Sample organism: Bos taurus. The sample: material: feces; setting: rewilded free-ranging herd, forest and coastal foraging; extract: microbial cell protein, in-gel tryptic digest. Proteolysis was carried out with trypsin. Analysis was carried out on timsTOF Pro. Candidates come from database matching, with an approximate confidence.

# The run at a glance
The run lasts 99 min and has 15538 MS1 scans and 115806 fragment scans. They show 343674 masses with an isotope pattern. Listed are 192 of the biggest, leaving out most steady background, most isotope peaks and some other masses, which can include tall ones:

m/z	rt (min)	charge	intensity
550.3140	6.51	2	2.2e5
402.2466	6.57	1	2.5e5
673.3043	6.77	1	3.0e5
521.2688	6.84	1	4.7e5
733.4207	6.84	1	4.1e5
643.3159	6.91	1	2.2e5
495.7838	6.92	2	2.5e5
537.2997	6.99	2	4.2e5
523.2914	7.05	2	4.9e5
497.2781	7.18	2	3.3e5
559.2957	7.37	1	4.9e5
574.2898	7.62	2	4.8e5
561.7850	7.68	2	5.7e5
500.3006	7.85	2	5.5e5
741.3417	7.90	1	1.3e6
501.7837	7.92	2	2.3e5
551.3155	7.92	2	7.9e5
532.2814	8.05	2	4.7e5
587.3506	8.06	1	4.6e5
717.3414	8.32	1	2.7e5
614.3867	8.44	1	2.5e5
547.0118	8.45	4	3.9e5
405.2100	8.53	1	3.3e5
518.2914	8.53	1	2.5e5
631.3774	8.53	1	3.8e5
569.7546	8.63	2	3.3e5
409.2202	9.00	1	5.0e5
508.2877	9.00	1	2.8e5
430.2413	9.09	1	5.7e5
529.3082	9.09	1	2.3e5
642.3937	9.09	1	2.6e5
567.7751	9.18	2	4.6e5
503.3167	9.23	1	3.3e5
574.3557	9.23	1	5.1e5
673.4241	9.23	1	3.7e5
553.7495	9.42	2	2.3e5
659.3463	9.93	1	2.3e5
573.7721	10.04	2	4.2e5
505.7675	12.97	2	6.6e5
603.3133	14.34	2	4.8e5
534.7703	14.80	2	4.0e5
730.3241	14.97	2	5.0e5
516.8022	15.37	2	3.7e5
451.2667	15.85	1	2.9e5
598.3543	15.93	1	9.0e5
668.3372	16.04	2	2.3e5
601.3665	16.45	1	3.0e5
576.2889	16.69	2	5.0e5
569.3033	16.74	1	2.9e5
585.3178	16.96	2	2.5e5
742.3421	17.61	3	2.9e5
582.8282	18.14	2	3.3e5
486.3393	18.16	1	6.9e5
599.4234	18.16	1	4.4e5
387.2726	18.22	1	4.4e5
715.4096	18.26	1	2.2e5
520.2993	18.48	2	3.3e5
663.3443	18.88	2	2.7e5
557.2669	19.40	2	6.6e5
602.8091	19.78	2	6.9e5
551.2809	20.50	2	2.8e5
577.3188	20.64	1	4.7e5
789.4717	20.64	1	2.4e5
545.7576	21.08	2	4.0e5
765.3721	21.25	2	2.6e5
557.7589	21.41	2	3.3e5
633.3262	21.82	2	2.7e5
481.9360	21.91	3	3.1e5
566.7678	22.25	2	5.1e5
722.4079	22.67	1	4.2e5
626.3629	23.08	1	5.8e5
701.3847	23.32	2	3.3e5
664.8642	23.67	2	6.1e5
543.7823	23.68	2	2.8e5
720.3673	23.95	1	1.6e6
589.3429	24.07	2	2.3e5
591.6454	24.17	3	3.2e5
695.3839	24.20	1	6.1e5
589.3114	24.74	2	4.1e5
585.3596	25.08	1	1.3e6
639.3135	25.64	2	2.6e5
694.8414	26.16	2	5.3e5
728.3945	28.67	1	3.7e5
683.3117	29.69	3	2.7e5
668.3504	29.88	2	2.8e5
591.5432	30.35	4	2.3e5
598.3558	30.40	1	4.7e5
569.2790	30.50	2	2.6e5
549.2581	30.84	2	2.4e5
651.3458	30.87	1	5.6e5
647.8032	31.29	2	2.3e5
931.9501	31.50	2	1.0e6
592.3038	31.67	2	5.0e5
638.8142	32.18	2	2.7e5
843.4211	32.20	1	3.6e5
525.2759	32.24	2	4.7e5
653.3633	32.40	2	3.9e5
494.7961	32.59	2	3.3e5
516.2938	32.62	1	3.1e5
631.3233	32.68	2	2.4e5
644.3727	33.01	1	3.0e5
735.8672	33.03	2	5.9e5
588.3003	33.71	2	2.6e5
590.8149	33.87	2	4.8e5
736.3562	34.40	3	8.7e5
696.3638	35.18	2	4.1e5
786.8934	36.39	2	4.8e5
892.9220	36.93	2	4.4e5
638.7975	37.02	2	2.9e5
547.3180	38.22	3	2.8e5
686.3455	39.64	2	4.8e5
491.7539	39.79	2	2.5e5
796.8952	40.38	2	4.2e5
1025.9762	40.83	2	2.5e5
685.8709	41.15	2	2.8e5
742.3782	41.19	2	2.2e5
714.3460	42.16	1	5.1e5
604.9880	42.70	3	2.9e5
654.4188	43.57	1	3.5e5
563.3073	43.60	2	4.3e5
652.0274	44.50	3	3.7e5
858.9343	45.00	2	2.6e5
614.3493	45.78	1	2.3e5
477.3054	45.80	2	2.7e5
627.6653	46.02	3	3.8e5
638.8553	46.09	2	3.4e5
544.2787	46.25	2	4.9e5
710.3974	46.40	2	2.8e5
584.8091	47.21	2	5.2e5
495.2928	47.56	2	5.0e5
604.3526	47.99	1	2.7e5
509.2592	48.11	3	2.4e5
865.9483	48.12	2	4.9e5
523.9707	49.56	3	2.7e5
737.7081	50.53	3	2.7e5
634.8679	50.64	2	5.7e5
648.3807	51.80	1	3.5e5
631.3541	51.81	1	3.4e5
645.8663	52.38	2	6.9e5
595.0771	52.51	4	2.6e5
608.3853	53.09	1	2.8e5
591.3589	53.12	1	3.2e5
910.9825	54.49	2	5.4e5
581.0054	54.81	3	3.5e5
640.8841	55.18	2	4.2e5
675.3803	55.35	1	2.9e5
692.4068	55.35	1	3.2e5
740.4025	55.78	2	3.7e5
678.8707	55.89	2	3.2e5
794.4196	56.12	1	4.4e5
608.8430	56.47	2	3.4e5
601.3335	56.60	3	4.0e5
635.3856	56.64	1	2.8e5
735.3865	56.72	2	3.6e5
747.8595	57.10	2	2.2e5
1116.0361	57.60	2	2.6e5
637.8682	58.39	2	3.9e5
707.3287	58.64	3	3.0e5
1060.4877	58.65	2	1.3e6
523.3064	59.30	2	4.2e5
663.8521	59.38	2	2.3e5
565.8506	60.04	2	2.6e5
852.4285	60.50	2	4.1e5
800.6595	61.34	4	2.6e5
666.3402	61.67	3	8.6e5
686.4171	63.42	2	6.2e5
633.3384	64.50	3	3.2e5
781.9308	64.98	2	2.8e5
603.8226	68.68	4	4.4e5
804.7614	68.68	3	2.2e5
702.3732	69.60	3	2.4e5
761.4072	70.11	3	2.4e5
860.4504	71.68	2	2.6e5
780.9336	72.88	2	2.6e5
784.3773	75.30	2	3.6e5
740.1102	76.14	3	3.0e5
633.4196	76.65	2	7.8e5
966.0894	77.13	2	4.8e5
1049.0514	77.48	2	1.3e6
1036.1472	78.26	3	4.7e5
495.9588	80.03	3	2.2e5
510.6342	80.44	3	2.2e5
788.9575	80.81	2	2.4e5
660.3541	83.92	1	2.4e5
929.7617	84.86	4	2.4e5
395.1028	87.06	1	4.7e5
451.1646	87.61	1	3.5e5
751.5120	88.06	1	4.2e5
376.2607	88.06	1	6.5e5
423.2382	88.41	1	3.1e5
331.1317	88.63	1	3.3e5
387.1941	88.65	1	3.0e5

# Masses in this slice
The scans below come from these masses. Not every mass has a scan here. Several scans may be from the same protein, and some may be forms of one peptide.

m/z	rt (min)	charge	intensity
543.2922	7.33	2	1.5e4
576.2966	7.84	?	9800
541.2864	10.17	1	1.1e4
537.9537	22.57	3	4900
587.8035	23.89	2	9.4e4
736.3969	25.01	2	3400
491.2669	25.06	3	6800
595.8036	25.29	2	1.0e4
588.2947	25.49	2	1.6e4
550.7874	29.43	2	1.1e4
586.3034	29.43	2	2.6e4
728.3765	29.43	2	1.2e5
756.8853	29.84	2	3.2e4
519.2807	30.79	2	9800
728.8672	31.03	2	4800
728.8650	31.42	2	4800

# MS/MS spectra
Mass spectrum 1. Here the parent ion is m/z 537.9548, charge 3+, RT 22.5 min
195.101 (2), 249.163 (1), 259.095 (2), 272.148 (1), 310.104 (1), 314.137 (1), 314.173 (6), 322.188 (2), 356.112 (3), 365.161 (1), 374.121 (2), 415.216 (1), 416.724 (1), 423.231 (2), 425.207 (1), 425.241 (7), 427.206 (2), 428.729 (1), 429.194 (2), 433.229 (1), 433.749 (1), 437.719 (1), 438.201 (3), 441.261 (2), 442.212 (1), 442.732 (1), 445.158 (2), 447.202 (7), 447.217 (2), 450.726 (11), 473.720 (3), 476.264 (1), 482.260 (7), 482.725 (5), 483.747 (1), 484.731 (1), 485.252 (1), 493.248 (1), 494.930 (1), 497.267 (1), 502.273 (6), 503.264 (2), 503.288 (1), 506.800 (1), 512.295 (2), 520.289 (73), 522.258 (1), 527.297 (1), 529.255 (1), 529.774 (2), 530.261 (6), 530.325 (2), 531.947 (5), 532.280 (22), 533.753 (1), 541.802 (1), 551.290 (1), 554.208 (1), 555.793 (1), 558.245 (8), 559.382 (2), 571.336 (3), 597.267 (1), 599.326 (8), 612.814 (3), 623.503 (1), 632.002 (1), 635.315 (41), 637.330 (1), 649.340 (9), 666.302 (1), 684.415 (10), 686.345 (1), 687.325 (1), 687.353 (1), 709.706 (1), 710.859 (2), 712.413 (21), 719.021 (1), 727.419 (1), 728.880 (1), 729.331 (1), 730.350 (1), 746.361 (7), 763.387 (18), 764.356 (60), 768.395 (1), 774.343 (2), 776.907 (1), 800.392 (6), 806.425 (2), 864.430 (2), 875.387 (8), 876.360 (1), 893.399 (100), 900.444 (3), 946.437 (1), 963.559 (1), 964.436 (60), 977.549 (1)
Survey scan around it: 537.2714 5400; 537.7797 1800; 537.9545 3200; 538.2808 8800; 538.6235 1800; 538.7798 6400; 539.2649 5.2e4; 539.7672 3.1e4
Proposed peptides:
* RGNLASIHNFNVNR (0.99)
Annotation: y4 (502.27); y5 (649.34); y6 (763.39); y7 (900.44); y7++ (450.73); b4 (441.26); b5 (512.30); b6 (599.33); b7 (712.41); b8++ (425.24); b9++ (482.26); b10++ (555.79); b11++ (612.81); y4-NH3 (485.25); y6-NH3 (746.36); y7-NH3++ (442.21); b8-NH3++ (416.72); b13-NH3++ (710.86); a6 (571.34); a7 (684.42); precursor-H2O+++ (531.95); precursor-NH3+++ (532.28); precursor++ (806.43)

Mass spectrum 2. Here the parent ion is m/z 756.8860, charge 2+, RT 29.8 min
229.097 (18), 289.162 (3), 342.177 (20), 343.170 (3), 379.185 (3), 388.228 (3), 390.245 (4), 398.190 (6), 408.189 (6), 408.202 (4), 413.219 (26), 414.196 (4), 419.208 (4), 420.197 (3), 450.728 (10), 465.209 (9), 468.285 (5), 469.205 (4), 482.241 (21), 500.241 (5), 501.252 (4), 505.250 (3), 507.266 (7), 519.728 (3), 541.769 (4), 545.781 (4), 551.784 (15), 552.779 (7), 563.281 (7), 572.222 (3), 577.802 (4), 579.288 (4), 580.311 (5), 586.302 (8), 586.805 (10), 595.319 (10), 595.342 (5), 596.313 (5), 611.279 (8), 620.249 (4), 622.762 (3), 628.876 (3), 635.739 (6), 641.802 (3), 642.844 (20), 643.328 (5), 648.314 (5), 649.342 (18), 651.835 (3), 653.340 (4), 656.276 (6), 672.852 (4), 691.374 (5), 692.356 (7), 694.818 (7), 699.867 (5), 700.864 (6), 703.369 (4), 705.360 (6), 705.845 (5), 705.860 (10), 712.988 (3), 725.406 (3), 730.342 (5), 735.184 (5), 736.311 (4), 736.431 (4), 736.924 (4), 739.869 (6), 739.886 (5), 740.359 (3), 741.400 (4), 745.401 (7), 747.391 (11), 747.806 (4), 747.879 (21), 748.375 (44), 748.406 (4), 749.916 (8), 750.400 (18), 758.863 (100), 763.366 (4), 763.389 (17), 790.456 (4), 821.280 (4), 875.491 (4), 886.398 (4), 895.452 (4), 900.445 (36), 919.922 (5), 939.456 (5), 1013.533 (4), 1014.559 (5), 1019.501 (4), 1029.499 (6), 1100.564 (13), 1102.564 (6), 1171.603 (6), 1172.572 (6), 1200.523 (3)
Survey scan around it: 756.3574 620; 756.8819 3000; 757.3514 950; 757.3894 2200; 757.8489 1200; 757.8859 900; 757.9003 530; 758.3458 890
Relative to scan 1, the neutral mass is about 99.09 Da lighter. Recurring here: scan 1's y5, y6, y7 and y7++. Shifted by that mass, divided by the ion's charge: that scan's b4 to 342.18 (b3 here), b5 to 413.22 (b4 here), b6 to 500.24 (b5 here), b11++ to 563.28 (b10++ here).
Proposed peptides:
* [Carbamidomethyl]-GNLASIHNFNVNR (0.85)
Annotation: y2 (289.16); y3 (388.23); y5 (649.34); y6 (763.39); y7 (900.45); y7++ (450.73); y8 (1013.53); y8++ (507.27); y9 (1100.56); y10 (1171.60); y10++ (586.30); y11++ (642.84); y12++ (699.87); b2 (229.10); b3 (342.18); b4 (413.22); b5 (500.24); b7 (750.40); b10++ (563.28); y9-H2O++ (541.77); b5-H2O (482.24); b6-H2O (595.32); b6-NH3 (596.31); precursor-H2O++ (747.88); precursor-NH3++ (748.38); y10++ 13C (586.81)

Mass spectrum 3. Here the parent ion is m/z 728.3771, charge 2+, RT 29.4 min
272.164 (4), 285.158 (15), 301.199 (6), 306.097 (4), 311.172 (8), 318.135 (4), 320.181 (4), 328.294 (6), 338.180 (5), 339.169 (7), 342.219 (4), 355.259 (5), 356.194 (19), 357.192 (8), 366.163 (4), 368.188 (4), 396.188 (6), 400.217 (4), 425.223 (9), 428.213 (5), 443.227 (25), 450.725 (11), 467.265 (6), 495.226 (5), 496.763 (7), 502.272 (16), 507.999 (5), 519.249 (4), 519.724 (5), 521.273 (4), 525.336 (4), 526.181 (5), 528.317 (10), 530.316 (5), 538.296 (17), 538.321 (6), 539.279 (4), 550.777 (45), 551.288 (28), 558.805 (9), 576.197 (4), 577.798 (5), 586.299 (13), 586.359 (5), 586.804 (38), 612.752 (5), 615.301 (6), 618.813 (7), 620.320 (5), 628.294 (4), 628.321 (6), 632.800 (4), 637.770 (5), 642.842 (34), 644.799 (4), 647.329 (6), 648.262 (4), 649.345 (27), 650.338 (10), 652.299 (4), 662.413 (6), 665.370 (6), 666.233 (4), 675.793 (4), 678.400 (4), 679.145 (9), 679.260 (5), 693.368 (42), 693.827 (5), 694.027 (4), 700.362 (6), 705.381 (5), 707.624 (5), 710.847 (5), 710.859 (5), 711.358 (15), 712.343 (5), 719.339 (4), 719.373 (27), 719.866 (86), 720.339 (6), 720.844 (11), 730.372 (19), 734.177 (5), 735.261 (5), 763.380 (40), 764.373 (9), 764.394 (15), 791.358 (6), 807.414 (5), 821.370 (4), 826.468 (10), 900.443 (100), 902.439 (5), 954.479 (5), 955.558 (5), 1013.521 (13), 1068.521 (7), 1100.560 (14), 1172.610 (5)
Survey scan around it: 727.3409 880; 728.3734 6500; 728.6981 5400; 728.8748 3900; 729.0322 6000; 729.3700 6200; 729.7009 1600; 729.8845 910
Relative to scan 2, this peptide measures about 57.02 Da lighter. Shared peaks include that scan's y5, y6, y7, y7++, y8, y9, y10++ and y11++. Shifted by that mass: scan 2's b3 to 285.16, b4 to 356.19, b5 to 443.23, b7 to 693.37.
Proposed peptides:
* GNLASIHNFNVNR (0.99)
Annotation: y4 (502.27); y5 (649.35); y6 (763.38); y7 (900.44); y7++ (450.73); y8 (1013.52); y9 (1100.56); y9++ (550.78); y10++ (586.30); y11++ (642.84); b3 (285.16); b4 (356.19); b5 (443.23); b7 (693.37); b8 (807.41); b9 (954.48); b10 (1068.52); y10-NH3++ (577.80); b4-H2O (338.18); b4-NH3 (339.17); b6-H2O (538.30); b6-NH3 (539.28); b12-NH3++ (632.80); a7 (665.37); precursor-H2O++ (719.37); precursor-NH3++ (719.87)

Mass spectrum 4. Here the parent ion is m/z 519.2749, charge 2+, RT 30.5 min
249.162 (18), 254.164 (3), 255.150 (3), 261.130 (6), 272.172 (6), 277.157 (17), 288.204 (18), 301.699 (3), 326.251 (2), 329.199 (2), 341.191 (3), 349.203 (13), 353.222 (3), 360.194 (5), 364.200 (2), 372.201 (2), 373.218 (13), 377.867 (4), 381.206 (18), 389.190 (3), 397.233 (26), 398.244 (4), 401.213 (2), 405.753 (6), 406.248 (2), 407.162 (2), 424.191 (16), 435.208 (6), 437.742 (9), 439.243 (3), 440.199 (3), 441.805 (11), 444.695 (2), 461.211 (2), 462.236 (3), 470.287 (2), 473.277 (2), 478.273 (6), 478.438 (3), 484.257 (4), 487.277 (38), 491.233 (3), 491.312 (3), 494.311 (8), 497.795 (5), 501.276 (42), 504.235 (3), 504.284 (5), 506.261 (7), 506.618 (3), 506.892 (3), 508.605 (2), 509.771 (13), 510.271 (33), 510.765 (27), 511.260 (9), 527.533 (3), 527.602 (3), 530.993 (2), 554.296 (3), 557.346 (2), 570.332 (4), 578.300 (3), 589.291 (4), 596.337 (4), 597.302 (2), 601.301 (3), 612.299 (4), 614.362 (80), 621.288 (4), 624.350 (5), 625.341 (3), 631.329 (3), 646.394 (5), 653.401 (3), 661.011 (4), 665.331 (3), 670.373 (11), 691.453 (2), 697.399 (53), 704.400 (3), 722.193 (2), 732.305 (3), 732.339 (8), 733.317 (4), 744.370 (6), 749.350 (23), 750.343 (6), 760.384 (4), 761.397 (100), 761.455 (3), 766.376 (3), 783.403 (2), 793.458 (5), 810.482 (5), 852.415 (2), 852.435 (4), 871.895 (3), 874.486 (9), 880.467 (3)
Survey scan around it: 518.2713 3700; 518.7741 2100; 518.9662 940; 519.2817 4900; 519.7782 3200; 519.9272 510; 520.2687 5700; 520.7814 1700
Proposed peptides:
* YLM[Oxidation]LQTPR (0.99)
Annotation: y2 (272.17); y3 (373.22); y4 (501.28); y5 (614.36); y6 (761.40); y6++ (381.21); y7 (874.49); y7++ (437.74); b2 (277.16); b3 (424.19); b5 (665.33); b6 (766.38); y2-NH3 (255.15); y4-NH3 (484.26); y6-CH4SO (697.40); y6-NH3 (744.37); y6-CH4SO++ (349.20); y6-H2O++ (372.20); y7-CH4SO (810.48); b3-CH4SO (360.19); b4-CH4SO (473.28); b6-NH3 (749.35); a2 (249.16); precursor-CH4SO++ (487.28); precursor-H2O++ (510.27); precursor-NH3++ (510.77)

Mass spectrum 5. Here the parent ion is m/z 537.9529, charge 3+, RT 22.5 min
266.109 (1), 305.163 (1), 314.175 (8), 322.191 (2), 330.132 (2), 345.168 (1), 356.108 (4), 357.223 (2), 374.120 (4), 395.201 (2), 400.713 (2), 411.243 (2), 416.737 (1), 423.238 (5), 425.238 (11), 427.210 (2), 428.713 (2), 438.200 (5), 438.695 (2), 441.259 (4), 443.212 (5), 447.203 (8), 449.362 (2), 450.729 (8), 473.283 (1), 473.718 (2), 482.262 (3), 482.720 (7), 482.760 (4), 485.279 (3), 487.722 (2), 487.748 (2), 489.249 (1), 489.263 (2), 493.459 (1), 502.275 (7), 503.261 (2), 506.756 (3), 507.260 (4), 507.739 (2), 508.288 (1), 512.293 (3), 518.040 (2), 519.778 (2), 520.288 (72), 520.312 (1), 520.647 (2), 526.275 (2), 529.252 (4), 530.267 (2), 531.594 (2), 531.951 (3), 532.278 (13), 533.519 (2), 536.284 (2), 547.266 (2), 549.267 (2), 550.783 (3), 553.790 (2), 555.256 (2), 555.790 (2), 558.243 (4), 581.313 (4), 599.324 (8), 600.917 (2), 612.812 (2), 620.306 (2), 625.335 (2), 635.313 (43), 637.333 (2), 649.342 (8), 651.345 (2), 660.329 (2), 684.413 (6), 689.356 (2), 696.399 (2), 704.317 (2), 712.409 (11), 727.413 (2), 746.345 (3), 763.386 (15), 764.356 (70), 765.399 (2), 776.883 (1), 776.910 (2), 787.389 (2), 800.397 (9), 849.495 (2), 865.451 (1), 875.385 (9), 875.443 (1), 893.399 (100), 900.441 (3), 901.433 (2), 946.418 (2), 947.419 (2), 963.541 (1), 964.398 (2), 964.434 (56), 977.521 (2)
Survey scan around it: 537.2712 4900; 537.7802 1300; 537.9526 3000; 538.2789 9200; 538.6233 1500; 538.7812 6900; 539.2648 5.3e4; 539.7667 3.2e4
Same precursor as scan 1 and at about the same time. The peaks in common include that scan's b9++, b10++, b11++, y4, y5, y6, y7 and y7++.
Proposed peptides:
* RGNLASIHNFNVNR (0.99)
Annotation: y4 (502.28); y5 (649.34); y6 (763.39); y7 (900.44); y7++ (450.73); y8++ (507.26); y9++ (550.78); b4 (441.26); b5 (512.29); b6 (599.32); b7 (712.41); b8++ (425.24); b9++ (482.26); b10++ (555.79); b11++ (612.81); y6-NH3 (746.35); b6-H2O (581.31); a7 (684.41); precursor-H2O+++ (531.95); precursor-NH3+++ (532.28)

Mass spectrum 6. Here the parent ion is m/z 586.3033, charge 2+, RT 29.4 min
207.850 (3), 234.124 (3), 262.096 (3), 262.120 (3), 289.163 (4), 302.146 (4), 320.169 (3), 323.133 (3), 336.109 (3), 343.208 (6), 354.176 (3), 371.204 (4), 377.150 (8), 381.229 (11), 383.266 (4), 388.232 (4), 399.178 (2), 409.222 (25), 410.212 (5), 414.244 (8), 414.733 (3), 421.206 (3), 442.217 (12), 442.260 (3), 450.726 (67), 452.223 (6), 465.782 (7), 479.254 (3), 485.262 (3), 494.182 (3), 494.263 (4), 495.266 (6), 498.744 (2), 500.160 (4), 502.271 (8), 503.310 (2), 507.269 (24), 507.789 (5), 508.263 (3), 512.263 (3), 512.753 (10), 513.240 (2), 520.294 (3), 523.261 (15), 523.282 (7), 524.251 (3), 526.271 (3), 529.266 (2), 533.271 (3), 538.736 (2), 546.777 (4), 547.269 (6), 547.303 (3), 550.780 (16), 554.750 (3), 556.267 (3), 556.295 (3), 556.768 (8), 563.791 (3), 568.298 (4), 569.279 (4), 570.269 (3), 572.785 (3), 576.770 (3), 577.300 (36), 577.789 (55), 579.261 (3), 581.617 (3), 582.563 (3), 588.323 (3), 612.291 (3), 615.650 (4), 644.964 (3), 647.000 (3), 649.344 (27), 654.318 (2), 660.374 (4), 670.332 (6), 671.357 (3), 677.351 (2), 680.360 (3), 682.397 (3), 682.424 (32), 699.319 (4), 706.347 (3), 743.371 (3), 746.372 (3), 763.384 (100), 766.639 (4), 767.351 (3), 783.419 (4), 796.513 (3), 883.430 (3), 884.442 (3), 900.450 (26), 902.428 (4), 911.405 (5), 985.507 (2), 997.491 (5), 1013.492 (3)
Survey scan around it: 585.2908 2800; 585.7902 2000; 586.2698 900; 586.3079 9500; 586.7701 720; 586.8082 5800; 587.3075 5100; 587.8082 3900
Relative to scan 3, this peptide measures about 284.15 Da lighter. The two peak together, so the shorter may have broken off the longer in the ion source. Recurring here: that scan's y4, y5, y6, y7, y7++ and y9++. Shifted by that mass: scan 3's b7 to 409.22 (b4 here), b8 to 523.26 (b5 here), b9 to 670.33 (b6 here).
Proposed peptides:
* ASIHNFNVNR (0.99)
Annotation: y2 (289.16); y3 (388.23); y4 (502.27); y5 (649.34); y6 (763.38); y7 (900.45); y7++ (450.73); y8++ (507.27); y9++ (550.78); b4 (409.22); b5 (523.26); b6 (670.33); b8 (883.43); b8++ (442.22); b9 (997.49); y3-NH3 (371.20); y6-NH3 (746.37); y8-NH3++ (498.74); b7-NH3 (767.35); a5 (495.27); precursor-H2O++ (577.30); precursor-NH3++ (577.79); int. NF-CO (234.12); int. NF (262.12); int. HNF (399.18); int. SIHN (452.22); int. IHNF (512.26)

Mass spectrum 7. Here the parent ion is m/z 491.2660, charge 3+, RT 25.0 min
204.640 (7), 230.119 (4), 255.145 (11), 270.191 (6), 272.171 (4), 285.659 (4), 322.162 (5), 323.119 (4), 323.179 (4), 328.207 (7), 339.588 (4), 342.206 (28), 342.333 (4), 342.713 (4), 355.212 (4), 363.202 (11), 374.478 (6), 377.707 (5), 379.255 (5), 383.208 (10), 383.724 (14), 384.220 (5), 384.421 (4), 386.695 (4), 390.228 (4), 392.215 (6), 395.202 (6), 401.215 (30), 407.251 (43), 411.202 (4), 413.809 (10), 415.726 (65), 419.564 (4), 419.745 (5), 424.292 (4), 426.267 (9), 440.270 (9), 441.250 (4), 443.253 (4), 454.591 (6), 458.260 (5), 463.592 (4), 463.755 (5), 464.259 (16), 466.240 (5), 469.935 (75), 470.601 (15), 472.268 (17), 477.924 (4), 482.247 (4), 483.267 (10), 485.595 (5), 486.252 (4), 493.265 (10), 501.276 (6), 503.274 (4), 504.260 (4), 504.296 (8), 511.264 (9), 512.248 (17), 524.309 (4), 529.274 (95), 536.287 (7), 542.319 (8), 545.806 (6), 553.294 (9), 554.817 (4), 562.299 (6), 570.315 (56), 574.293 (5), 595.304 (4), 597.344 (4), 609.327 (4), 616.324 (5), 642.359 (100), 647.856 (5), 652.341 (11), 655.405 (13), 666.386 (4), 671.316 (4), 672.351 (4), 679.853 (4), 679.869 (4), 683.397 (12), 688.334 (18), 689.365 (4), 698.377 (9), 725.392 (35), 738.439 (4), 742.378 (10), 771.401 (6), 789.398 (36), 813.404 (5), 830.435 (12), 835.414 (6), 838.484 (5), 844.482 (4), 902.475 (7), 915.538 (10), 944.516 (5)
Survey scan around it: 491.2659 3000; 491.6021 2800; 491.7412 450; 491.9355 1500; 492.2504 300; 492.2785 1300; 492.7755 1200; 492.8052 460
Proposed peptides:
* IRHYLM[Oxidation]LQT[Formyl]PR (0.90)
Annotation: y2 (272.17); y3 (401.22); y4 (529.27); y5 (642.36); y6 (789.40); y6++ (395.20); y7 (902.48); y10++ (679.85); b2 (270.19); b3 (407.25); b4 (570.32); b4++ (285.66); b5 (683.40); b5++ (342.21); b6 (830.44); b6++ (415.73); b7++ (472.27); b8++ (536.29); y2-NH3 (255.15); y3-H2O (383.21); y4-H2O (511.26); y4-NH3 (512.25); y6-CH4SO (725.39); y6-CH4SO++ (363.20); y7-CH4SO (838.48); y10-CH4SO++ (647.86); b3-NH3 (390.23); b4-NH3 (553.29); b6-NH3 (813.40); b7-NH3++ (463.76); a3 (379.26); a4 (542.32); a5 (655.41); precursor-CH4SO+++ (469.94); precursor-NH3+++ (485.60)

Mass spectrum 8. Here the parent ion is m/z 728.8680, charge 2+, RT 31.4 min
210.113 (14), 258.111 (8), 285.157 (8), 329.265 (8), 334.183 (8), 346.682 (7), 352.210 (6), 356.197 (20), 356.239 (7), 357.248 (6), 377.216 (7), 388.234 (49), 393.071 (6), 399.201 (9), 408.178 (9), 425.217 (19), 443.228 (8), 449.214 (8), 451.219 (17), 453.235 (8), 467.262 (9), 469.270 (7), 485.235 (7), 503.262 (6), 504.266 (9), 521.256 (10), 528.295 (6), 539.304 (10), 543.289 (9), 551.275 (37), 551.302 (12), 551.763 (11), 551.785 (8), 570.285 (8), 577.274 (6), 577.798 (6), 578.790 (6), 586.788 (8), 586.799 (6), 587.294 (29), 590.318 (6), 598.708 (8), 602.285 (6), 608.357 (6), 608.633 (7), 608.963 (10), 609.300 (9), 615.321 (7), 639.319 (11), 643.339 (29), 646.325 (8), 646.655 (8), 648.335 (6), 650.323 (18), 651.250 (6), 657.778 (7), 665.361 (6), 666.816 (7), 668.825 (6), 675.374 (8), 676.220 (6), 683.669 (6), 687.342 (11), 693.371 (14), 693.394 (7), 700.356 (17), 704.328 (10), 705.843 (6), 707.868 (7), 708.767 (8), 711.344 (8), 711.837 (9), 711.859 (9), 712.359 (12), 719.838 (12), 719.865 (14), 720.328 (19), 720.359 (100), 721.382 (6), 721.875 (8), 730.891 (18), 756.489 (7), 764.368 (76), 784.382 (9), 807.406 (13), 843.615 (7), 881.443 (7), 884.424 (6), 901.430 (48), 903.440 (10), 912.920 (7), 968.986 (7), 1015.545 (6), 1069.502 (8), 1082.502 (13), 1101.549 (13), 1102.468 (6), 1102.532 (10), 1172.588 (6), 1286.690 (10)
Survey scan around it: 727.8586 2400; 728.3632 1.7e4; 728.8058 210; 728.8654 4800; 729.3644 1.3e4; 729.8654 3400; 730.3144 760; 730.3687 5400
Relative to scan 3, this peptide measures about 0.98 Da heavier. Shared peaks include scan 3's b3, b4, b5, b7 and b8. Moved by the same mass: that scan's b10 to 1069.50, y4 to 503.26, y5 to 650.32, y6 to 764.37, y7 to 901.43.
Proposed peptides:
* GNLASIHNFN[Deamidated]VNR (0.98)
Annotation: y3 (388.23); y4 (503.26); y5 (650.32); y6 (764.37); y7 (901.43); y7++ (451.22); y9 (1101.55); y9++ (551.28); y10 (1172.59); y10++ (586.80); y11++ (643.34); y12++ (700.36); b3 (285.16); b4 (356.20); b5 (443.23); b7 (693.37); b8 (807.41); b10 (1069.50); y10-H2O++ (577.80); b5-H2O (425.22); precursor-H2O++ (719.87); precursor-NH3++ (720.36)

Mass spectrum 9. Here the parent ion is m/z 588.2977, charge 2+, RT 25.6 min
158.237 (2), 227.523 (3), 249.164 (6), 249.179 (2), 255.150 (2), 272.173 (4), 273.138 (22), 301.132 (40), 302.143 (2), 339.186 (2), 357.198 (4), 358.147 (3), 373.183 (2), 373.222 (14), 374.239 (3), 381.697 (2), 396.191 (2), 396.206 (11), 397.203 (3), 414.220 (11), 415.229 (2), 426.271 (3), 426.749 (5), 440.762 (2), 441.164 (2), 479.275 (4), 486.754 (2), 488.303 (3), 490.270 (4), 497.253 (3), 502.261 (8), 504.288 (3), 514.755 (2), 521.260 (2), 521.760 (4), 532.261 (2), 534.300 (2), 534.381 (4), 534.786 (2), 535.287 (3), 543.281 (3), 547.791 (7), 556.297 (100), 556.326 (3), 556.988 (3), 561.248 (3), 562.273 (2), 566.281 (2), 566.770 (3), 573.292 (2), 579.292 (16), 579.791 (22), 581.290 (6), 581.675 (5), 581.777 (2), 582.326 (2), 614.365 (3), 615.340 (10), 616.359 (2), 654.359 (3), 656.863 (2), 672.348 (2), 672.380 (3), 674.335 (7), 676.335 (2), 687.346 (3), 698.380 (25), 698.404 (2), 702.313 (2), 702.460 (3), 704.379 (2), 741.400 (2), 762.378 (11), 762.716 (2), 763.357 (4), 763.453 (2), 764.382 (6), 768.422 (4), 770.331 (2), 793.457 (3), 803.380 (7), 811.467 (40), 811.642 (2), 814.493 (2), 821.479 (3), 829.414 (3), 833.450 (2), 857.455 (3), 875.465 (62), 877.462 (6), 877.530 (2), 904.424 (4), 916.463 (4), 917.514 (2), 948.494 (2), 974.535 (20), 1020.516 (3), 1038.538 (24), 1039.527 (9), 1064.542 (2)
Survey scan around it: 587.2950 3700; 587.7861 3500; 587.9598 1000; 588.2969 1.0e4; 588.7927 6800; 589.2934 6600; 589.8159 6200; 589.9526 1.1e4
Compared with scan 4, this peptide measures about 138.05 Da heavier. The peaks in common include scan 4's y2 and y3. Shifted by that mass: that scan's b5 to 803.38 (b6 here), b6 to 904.42 (b7 here).
Proposed peptides:
* HYLM[Oxidation]LQ[Deamidated]TPR (0.99)
Annotation: y2 (272.17); y3 (373.22); y4 (502.26); y5 (615.34); y6 (762.38); y6++ (381.70); y7 (875.47); y8 (1038.54); b2 (301.13); b3 (414.22); b4 (561.25); b5 (674.34); b6 (803.38); b7 (904.42); y2-NH3 (255.15); y6-NH3++ (373.18); y7-CH4SO (811.47); y7-H2O (857.46); y8-CH4SO (974.54); y8-H2O (1020.52); b3-H2O (396.21); b4-CH4SO (497.25); a2 (273.14); precursor-CH4SO++ (556.30); precursor-H2O++ (579.29); precursor-NH3++ (579.79)

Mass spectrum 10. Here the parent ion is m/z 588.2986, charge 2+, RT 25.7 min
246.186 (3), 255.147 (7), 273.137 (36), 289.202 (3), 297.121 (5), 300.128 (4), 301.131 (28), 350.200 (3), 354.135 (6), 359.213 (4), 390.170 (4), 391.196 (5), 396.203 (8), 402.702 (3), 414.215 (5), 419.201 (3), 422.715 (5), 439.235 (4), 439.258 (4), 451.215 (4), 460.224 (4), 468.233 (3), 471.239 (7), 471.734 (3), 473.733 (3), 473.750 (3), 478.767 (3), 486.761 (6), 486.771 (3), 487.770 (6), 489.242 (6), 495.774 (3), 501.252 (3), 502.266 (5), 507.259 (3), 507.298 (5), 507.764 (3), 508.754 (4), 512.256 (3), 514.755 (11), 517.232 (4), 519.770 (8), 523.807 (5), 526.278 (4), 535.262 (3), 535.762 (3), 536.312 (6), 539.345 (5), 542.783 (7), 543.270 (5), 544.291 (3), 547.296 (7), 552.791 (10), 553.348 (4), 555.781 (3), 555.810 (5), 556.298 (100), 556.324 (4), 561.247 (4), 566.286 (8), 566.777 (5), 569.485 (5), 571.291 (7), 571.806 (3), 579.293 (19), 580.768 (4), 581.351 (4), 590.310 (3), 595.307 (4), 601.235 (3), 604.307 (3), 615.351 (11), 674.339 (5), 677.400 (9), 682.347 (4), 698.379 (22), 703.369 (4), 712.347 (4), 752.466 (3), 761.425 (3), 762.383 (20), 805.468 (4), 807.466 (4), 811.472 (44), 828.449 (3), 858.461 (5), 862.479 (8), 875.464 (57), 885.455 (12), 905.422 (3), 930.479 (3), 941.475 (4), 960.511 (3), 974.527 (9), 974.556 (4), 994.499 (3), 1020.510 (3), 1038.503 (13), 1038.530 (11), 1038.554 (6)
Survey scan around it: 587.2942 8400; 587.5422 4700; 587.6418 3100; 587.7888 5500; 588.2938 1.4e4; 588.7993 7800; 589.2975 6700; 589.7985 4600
The same precursor as scan 9 and at about the same time. Recurring here: that scan's b3, b4, b5, y4, y5, y6, y7 and y8.
Proposed peptides:
* HYLM[Oxidation]LQ[Deamidated]TPR (0.95)
Annotation: y4 (502.27); y5 (615.35); y6 (762.38); y7 (875.46); y8 (1038.53); y8++ (519.77); b2 (301.13); b3 (414.22); b4 (561.25); b5 (674.34); y2-NH3 (255.15); y7-CH4SO (811.47); y8-H2O (1020.51); y8-CH4SO++ (487.77); b3-H2O (396.20); a2 (273.14); precursor-CH4SO++ (556.30); precursor-H2O++ (579.29); int. M[Oxidation]LQ[Deamidated] (390.17)

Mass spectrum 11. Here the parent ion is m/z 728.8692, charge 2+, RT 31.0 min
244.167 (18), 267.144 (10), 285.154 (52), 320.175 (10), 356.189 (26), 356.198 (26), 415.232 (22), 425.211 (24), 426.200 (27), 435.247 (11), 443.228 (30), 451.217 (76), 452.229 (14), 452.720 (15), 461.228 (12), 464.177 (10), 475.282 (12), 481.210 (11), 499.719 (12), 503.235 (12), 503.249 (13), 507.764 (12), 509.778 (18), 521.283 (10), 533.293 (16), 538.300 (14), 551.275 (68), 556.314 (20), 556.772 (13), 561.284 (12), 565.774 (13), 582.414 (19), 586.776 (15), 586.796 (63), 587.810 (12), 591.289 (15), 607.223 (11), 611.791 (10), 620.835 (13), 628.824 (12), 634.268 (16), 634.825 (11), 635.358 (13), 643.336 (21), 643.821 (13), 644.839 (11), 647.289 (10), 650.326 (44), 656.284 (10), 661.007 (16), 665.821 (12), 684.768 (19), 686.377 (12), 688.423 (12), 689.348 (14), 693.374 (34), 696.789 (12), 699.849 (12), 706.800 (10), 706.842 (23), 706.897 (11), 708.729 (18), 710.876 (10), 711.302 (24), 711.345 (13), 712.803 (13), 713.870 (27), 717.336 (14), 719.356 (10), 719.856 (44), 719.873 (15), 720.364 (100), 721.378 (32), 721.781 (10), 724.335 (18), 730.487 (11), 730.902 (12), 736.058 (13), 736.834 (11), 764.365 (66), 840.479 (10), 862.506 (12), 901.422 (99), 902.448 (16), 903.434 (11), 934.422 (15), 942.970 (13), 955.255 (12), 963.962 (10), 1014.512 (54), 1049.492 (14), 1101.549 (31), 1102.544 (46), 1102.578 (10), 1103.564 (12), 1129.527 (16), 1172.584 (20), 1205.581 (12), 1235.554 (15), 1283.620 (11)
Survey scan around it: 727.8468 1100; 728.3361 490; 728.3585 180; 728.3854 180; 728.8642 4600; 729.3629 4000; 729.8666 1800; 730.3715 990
Same precursor as scan 8 and at about the same time. A modification may sit on another residue here, which would move the fragments between the two sites. Shared peaks include scan 8's y6, y7, y7++, y9, y9++, y10, y10++ and y11++.
Proposed peptides:
* GNLASIHNFNVN[Deamidated]R (0.60)
* GNLASIHNFN[Deamidated]VNR (0.30)
Annotation, assuming the first: y4 (503.25); y5 (650.33); y6 (764.37); y7 (901.42); y7++ (451.22); y8 (1014.51); y8++ (507.76); y9 (1101.55); y9++ (551.28); y10 (1172.58); y10++ (586.80); y11++ (643.34); b3 (285.15); b4 (356.19); b5 (443.23); b6 (556.31); b7 (693.37); y11-NH3++ (634.83); b3-H2O (267.14); b5-H2O (425.21); b5-NH3 (426.20); b6-H2O (538.30); a5 (415.23); precursor-H2O++ (719.86); precursor-NH3++ (720.36)

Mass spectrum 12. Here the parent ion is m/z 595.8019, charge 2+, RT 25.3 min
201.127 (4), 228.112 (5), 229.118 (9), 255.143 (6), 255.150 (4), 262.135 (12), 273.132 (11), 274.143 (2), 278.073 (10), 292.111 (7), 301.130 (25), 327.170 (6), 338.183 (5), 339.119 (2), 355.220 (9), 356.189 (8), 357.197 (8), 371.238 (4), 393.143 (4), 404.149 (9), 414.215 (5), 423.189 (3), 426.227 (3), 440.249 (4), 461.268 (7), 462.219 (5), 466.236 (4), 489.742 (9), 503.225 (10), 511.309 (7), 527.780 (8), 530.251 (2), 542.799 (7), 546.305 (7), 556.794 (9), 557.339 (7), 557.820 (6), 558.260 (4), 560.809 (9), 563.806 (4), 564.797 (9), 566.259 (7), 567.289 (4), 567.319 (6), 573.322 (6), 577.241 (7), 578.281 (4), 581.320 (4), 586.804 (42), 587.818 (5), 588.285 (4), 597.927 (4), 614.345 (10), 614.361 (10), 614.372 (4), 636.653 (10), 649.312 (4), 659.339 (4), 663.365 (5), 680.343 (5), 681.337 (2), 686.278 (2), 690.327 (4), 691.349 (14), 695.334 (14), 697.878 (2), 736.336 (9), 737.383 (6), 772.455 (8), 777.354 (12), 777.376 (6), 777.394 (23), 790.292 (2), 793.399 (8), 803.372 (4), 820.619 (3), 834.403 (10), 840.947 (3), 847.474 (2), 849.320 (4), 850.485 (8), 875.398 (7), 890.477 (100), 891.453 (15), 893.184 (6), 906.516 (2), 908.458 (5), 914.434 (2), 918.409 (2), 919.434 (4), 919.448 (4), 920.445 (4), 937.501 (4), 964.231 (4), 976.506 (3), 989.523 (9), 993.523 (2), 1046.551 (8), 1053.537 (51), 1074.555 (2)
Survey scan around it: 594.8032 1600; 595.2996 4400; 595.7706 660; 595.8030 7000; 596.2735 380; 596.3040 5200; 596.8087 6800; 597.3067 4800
Against scan 10, this peptide measures about 15.01 Da heavier. Recurring here: that scan's b2 and b3. Shifted by that mass: scan 10's y6 to 777.39, y7 to 890.48, y8 to 1053.54.
Proposed peptides:
* HYLM[Dioxidation]LQTPR (0.90)
Annotation: y5 (614.36); y6 (777.39); y7 (890.48); y8 (1053.54); b2 (301.13); b3 (414.22); b4 (577.24); b5 (690.33); b7 (919.43); y2-NH3 (255.14); y3-NH3 (356.19); a2 (273.13); precursor-H2O++ (586.80); int. LQTP (440.25); b7 13C (920.45)

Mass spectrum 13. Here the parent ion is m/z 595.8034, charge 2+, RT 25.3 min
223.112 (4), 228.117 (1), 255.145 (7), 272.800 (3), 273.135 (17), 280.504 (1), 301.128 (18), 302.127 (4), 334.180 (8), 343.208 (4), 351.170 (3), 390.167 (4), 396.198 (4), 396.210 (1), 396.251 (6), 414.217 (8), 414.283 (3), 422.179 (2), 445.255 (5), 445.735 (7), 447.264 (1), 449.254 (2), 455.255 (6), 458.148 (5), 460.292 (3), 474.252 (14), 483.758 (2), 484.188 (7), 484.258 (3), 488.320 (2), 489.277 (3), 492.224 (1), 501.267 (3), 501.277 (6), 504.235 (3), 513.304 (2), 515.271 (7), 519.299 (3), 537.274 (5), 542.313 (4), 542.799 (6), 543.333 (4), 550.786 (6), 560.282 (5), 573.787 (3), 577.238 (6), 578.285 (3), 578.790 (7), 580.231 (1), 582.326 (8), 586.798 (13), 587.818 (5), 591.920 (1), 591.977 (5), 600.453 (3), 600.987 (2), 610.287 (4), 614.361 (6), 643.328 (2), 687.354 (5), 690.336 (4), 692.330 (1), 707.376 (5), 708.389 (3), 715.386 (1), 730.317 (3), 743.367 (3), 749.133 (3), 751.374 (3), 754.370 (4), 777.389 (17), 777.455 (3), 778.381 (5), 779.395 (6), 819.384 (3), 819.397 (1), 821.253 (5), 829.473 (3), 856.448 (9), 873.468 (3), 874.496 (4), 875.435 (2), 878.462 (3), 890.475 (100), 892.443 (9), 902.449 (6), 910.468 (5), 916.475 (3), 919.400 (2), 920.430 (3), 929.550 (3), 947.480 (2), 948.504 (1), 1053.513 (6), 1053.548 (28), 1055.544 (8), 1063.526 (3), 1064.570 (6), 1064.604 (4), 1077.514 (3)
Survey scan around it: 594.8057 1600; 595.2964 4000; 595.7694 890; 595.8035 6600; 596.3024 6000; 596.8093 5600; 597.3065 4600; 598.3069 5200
The same precursor as scan 12 and at about the same time. Recurring here: scan 12's b2, b3, b4, b5, y5, y6, y7 and y8.
Proposed peptides:
* HYLM[Dioxidation]LQTPR (0.90)
Annotation: y4 (501.28); y5 (614.36); y6 (777.39); y7 (890.48); y7++ (445.74); y8 (1053.55); b2 (301.13); b3 (414.22); b4 (577.24); b5 (690.34); y2-NH3 (255.15); y4-NH3 (484.26); b3-H2O (396.20); a2 (273.14); precursor-H2O++ (586.80)

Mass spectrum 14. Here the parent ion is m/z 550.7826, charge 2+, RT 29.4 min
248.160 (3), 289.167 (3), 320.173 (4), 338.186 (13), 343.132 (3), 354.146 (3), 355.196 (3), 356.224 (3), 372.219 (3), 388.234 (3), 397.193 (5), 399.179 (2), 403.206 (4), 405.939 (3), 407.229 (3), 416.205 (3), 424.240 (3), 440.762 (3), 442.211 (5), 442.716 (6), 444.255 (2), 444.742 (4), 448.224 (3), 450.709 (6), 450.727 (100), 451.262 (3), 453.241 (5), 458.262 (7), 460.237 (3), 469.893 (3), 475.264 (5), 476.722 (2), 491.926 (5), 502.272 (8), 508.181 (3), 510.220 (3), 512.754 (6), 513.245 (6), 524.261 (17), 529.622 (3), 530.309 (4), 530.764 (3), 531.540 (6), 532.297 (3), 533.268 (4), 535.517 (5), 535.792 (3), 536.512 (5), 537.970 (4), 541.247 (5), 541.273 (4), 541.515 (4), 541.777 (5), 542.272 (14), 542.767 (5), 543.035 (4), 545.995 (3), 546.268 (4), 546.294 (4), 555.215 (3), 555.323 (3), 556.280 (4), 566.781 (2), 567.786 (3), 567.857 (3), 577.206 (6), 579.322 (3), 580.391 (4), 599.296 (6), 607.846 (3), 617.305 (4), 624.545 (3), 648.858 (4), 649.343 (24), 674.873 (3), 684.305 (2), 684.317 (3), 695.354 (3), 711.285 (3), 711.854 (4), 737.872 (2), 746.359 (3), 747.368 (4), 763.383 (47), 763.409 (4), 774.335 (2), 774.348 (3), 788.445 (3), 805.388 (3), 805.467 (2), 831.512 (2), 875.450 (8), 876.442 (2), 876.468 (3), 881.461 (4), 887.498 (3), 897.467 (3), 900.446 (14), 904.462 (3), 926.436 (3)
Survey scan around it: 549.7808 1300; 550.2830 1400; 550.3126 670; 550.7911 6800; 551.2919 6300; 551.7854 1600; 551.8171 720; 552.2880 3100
Relative to scan 6, this peptide measures about 71.04 Da lighter. The two peak together, so the shorter may have broken off the longer in the ion source. Recurring here: that scan's y2, y3, y4, y5, y6, y7 and y7++. Shifted by that mass: that scan's b4 to 338.19 (b3 here), b6 to 599.30 (b5 here), b9 to 926.44 (b8 here).
Proposed peptides:
* SIHNFNVNR (0.99)
Annotation: y2 (289.17); y3 (388.23); y4 (502.27); y5 (649.34); y6 (763.38); y7 (900.45); y7++ (450.73); b3 (338.19); b5 (599.30); b8 (926.44); y6-NH3 (746.36); y7-NH3++ (442.21); b3-H2O (320.17); precursor-H2O++ (541.78); precursor-NH3++ (542.27); int. HNF (399.18); y7-NH3++ 13C (442.72)

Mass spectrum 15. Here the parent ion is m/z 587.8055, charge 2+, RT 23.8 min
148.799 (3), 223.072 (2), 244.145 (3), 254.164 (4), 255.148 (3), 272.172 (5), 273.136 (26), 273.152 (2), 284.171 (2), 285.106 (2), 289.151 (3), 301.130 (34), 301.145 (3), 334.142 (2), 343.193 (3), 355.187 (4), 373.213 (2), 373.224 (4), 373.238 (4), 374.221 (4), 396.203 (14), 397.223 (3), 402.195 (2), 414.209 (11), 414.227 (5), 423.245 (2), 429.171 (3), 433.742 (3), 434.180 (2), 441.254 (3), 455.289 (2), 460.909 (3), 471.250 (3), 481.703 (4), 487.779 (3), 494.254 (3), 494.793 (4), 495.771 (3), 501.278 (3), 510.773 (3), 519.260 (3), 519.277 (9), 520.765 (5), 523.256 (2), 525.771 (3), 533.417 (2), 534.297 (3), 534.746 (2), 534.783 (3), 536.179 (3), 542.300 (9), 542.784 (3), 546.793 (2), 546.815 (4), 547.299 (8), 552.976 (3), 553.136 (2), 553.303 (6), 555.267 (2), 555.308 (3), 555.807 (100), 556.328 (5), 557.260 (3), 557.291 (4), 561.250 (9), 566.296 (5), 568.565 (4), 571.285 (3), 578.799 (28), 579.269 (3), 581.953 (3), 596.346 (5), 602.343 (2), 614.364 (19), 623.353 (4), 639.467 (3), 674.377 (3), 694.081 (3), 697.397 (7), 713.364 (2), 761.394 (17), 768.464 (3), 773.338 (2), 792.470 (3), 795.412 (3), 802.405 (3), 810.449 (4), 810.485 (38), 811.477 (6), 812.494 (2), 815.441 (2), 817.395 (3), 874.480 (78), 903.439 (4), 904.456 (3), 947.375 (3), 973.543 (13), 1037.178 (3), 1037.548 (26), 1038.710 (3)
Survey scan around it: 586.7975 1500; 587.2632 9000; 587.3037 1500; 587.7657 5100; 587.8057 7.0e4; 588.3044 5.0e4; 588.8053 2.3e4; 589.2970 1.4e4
Relative to scan 9, the neutral mass is about 0.98 Da lighter. The peaks in common include that scan's b2, b3, b4, y2 and y3. Moved by the same mass: that scan's b7 to 903.44, y4 to 501.28, y5 to 614.36, y6 to 761.39, y7 to 874.48.
Proposed peptides:
* HYLM[Oxidation]LQTPR (0.99)
Annotation: y2 (272.17); y3 (373.22); y4 (501.28); y5 (614.36); y6 (761.39); y7 (874.48); y8 (1037.55); y8++ (519.28); b2 (301.13); b3 (414.21); b4 (561.25); b7 (903.44); y2-NH3 (255.15); y5-H2O (596.35); y6-CH4SO (697.40); y7-CH4SO (810.49); y8-CH4SO (973.54); b3-H2O (396.20); a2 (273.14); precursor-CH4SO++ (555.81); precursor-H2O++ (578.80)

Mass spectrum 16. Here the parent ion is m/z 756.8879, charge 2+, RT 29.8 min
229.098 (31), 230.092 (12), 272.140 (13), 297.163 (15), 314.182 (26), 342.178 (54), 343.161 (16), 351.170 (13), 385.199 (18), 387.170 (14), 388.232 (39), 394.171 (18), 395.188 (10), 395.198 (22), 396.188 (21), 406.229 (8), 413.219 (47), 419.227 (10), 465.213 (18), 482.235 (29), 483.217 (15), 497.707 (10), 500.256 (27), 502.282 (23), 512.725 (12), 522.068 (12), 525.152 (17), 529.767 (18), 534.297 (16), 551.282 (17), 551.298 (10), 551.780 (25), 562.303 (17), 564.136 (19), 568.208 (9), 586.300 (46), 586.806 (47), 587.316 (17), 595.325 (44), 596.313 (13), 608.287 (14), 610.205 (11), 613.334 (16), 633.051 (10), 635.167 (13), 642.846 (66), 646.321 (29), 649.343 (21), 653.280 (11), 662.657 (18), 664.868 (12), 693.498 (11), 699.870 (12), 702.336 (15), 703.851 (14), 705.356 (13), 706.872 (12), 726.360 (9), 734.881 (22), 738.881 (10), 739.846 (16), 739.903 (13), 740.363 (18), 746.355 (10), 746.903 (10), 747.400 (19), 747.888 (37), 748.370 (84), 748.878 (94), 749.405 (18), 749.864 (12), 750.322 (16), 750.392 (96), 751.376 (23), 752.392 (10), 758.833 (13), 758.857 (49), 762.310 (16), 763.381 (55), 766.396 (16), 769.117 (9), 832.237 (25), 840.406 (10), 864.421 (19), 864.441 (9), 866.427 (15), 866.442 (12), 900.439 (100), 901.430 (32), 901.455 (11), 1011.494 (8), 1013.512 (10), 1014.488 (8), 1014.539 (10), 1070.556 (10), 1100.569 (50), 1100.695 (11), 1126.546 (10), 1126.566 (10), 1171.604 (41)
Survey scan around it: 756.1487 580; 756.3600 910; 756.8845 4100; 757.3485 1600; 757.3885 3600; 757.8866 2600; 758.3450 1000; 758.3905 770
Same precursor as scan 2 and at about the same time. Shared peaks include that scan's y6, y7, y8, y9, y10, y10++, y11++ and y12++.
Proposed peptides:
* [Carbamidomethyl]-GNLASIHNFNVNR (0.90)
Annotation: y3 (388.23); y4 (502.28); y5 (649.34); y6 (763.38); y7 (900.44); y8 (1013.51); y9 (1100.57); y10 (1171.60); y10++ (586.30); y11++ (642.85); y12++ (699.87); b2 (229.10); b3 (342.18); b4 (413.22); b5 (500.26); b6 (613.33); b7 (750.39); b8 (864.44); b9 (1011.49); y2-NH3 (272.14); y6-NH3 (746.36); b4-H2O (395.20); b4-NH3 (396.19); b5-H2O (482.24); b5-NH3 (483.22); b6-H2O (595.33); b6-NH3 (596.31); a3 (314.18); precursor-H2O++ (747.89); precursor-NH3++ (748.37); y10++ 13C (586.81)

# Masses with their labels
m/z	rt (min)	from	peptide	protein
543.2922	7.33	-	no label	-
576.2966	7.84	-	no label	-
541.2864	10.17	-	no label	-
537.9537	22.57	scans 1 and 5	RGNLASIHNFNVNR	MGC140461 protein (A4IF76)
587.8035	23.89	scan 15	HYLM[Oxidation]LQTPR	MGC140461 protein (A4IF76)
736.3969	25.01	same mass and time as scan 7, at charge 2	IRHYLM[Oxidation]LQT[Formyl]PR	MGC140461 protein (A4IF76)
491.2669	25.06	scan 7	IRHYLM[Oxidation]LQT[Formyl]PR	MGC140461 protein (A4IF76)
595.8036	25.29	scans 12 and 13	HYLM[Dioxidation]LQTPR	MGC140461 protein (A4IF76)
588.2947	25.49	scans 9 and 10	HYLM[Oxidation]LQ[Deamidated]TPR	MGC140461 protein (A4IF76)
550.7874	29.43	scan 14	SIHNFNVNR	MGC140461 protein (A4IF76)
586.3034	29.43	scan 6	ASIHNFNVNR	MGC140461 protein (A4IF76)
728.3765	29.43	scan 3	GNLASIHNFNVNR	MGC140461 protein (A4IF76)
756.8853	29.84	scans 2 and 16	[Carbamidomethyl]-GNLASIHNFNVNR	MGC140461 protein (A4IF76)
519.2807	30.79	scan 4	YLM[Oxidation]LQTPR	MGC140461 protein (A4IF76)
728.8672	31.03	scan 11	GNLASIHNFNVN[Deamidated]R (site uncertain)	MGC140461 protein (A4IF76)
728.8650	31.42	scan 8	GNLASIHNFN[Deamidated]VNR	MGC140461 protein (A4IF76)

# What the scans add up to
- Scans 1, 2, 3, 4, 5, 6, 7, 8, 9, 10, 11, 12, 13, 14, 15 and 16: 7 peptides of MGC140461 protein (MGC140461, A4IF76). These scans cover residues 102-112 and 126-139 of its 218 residues.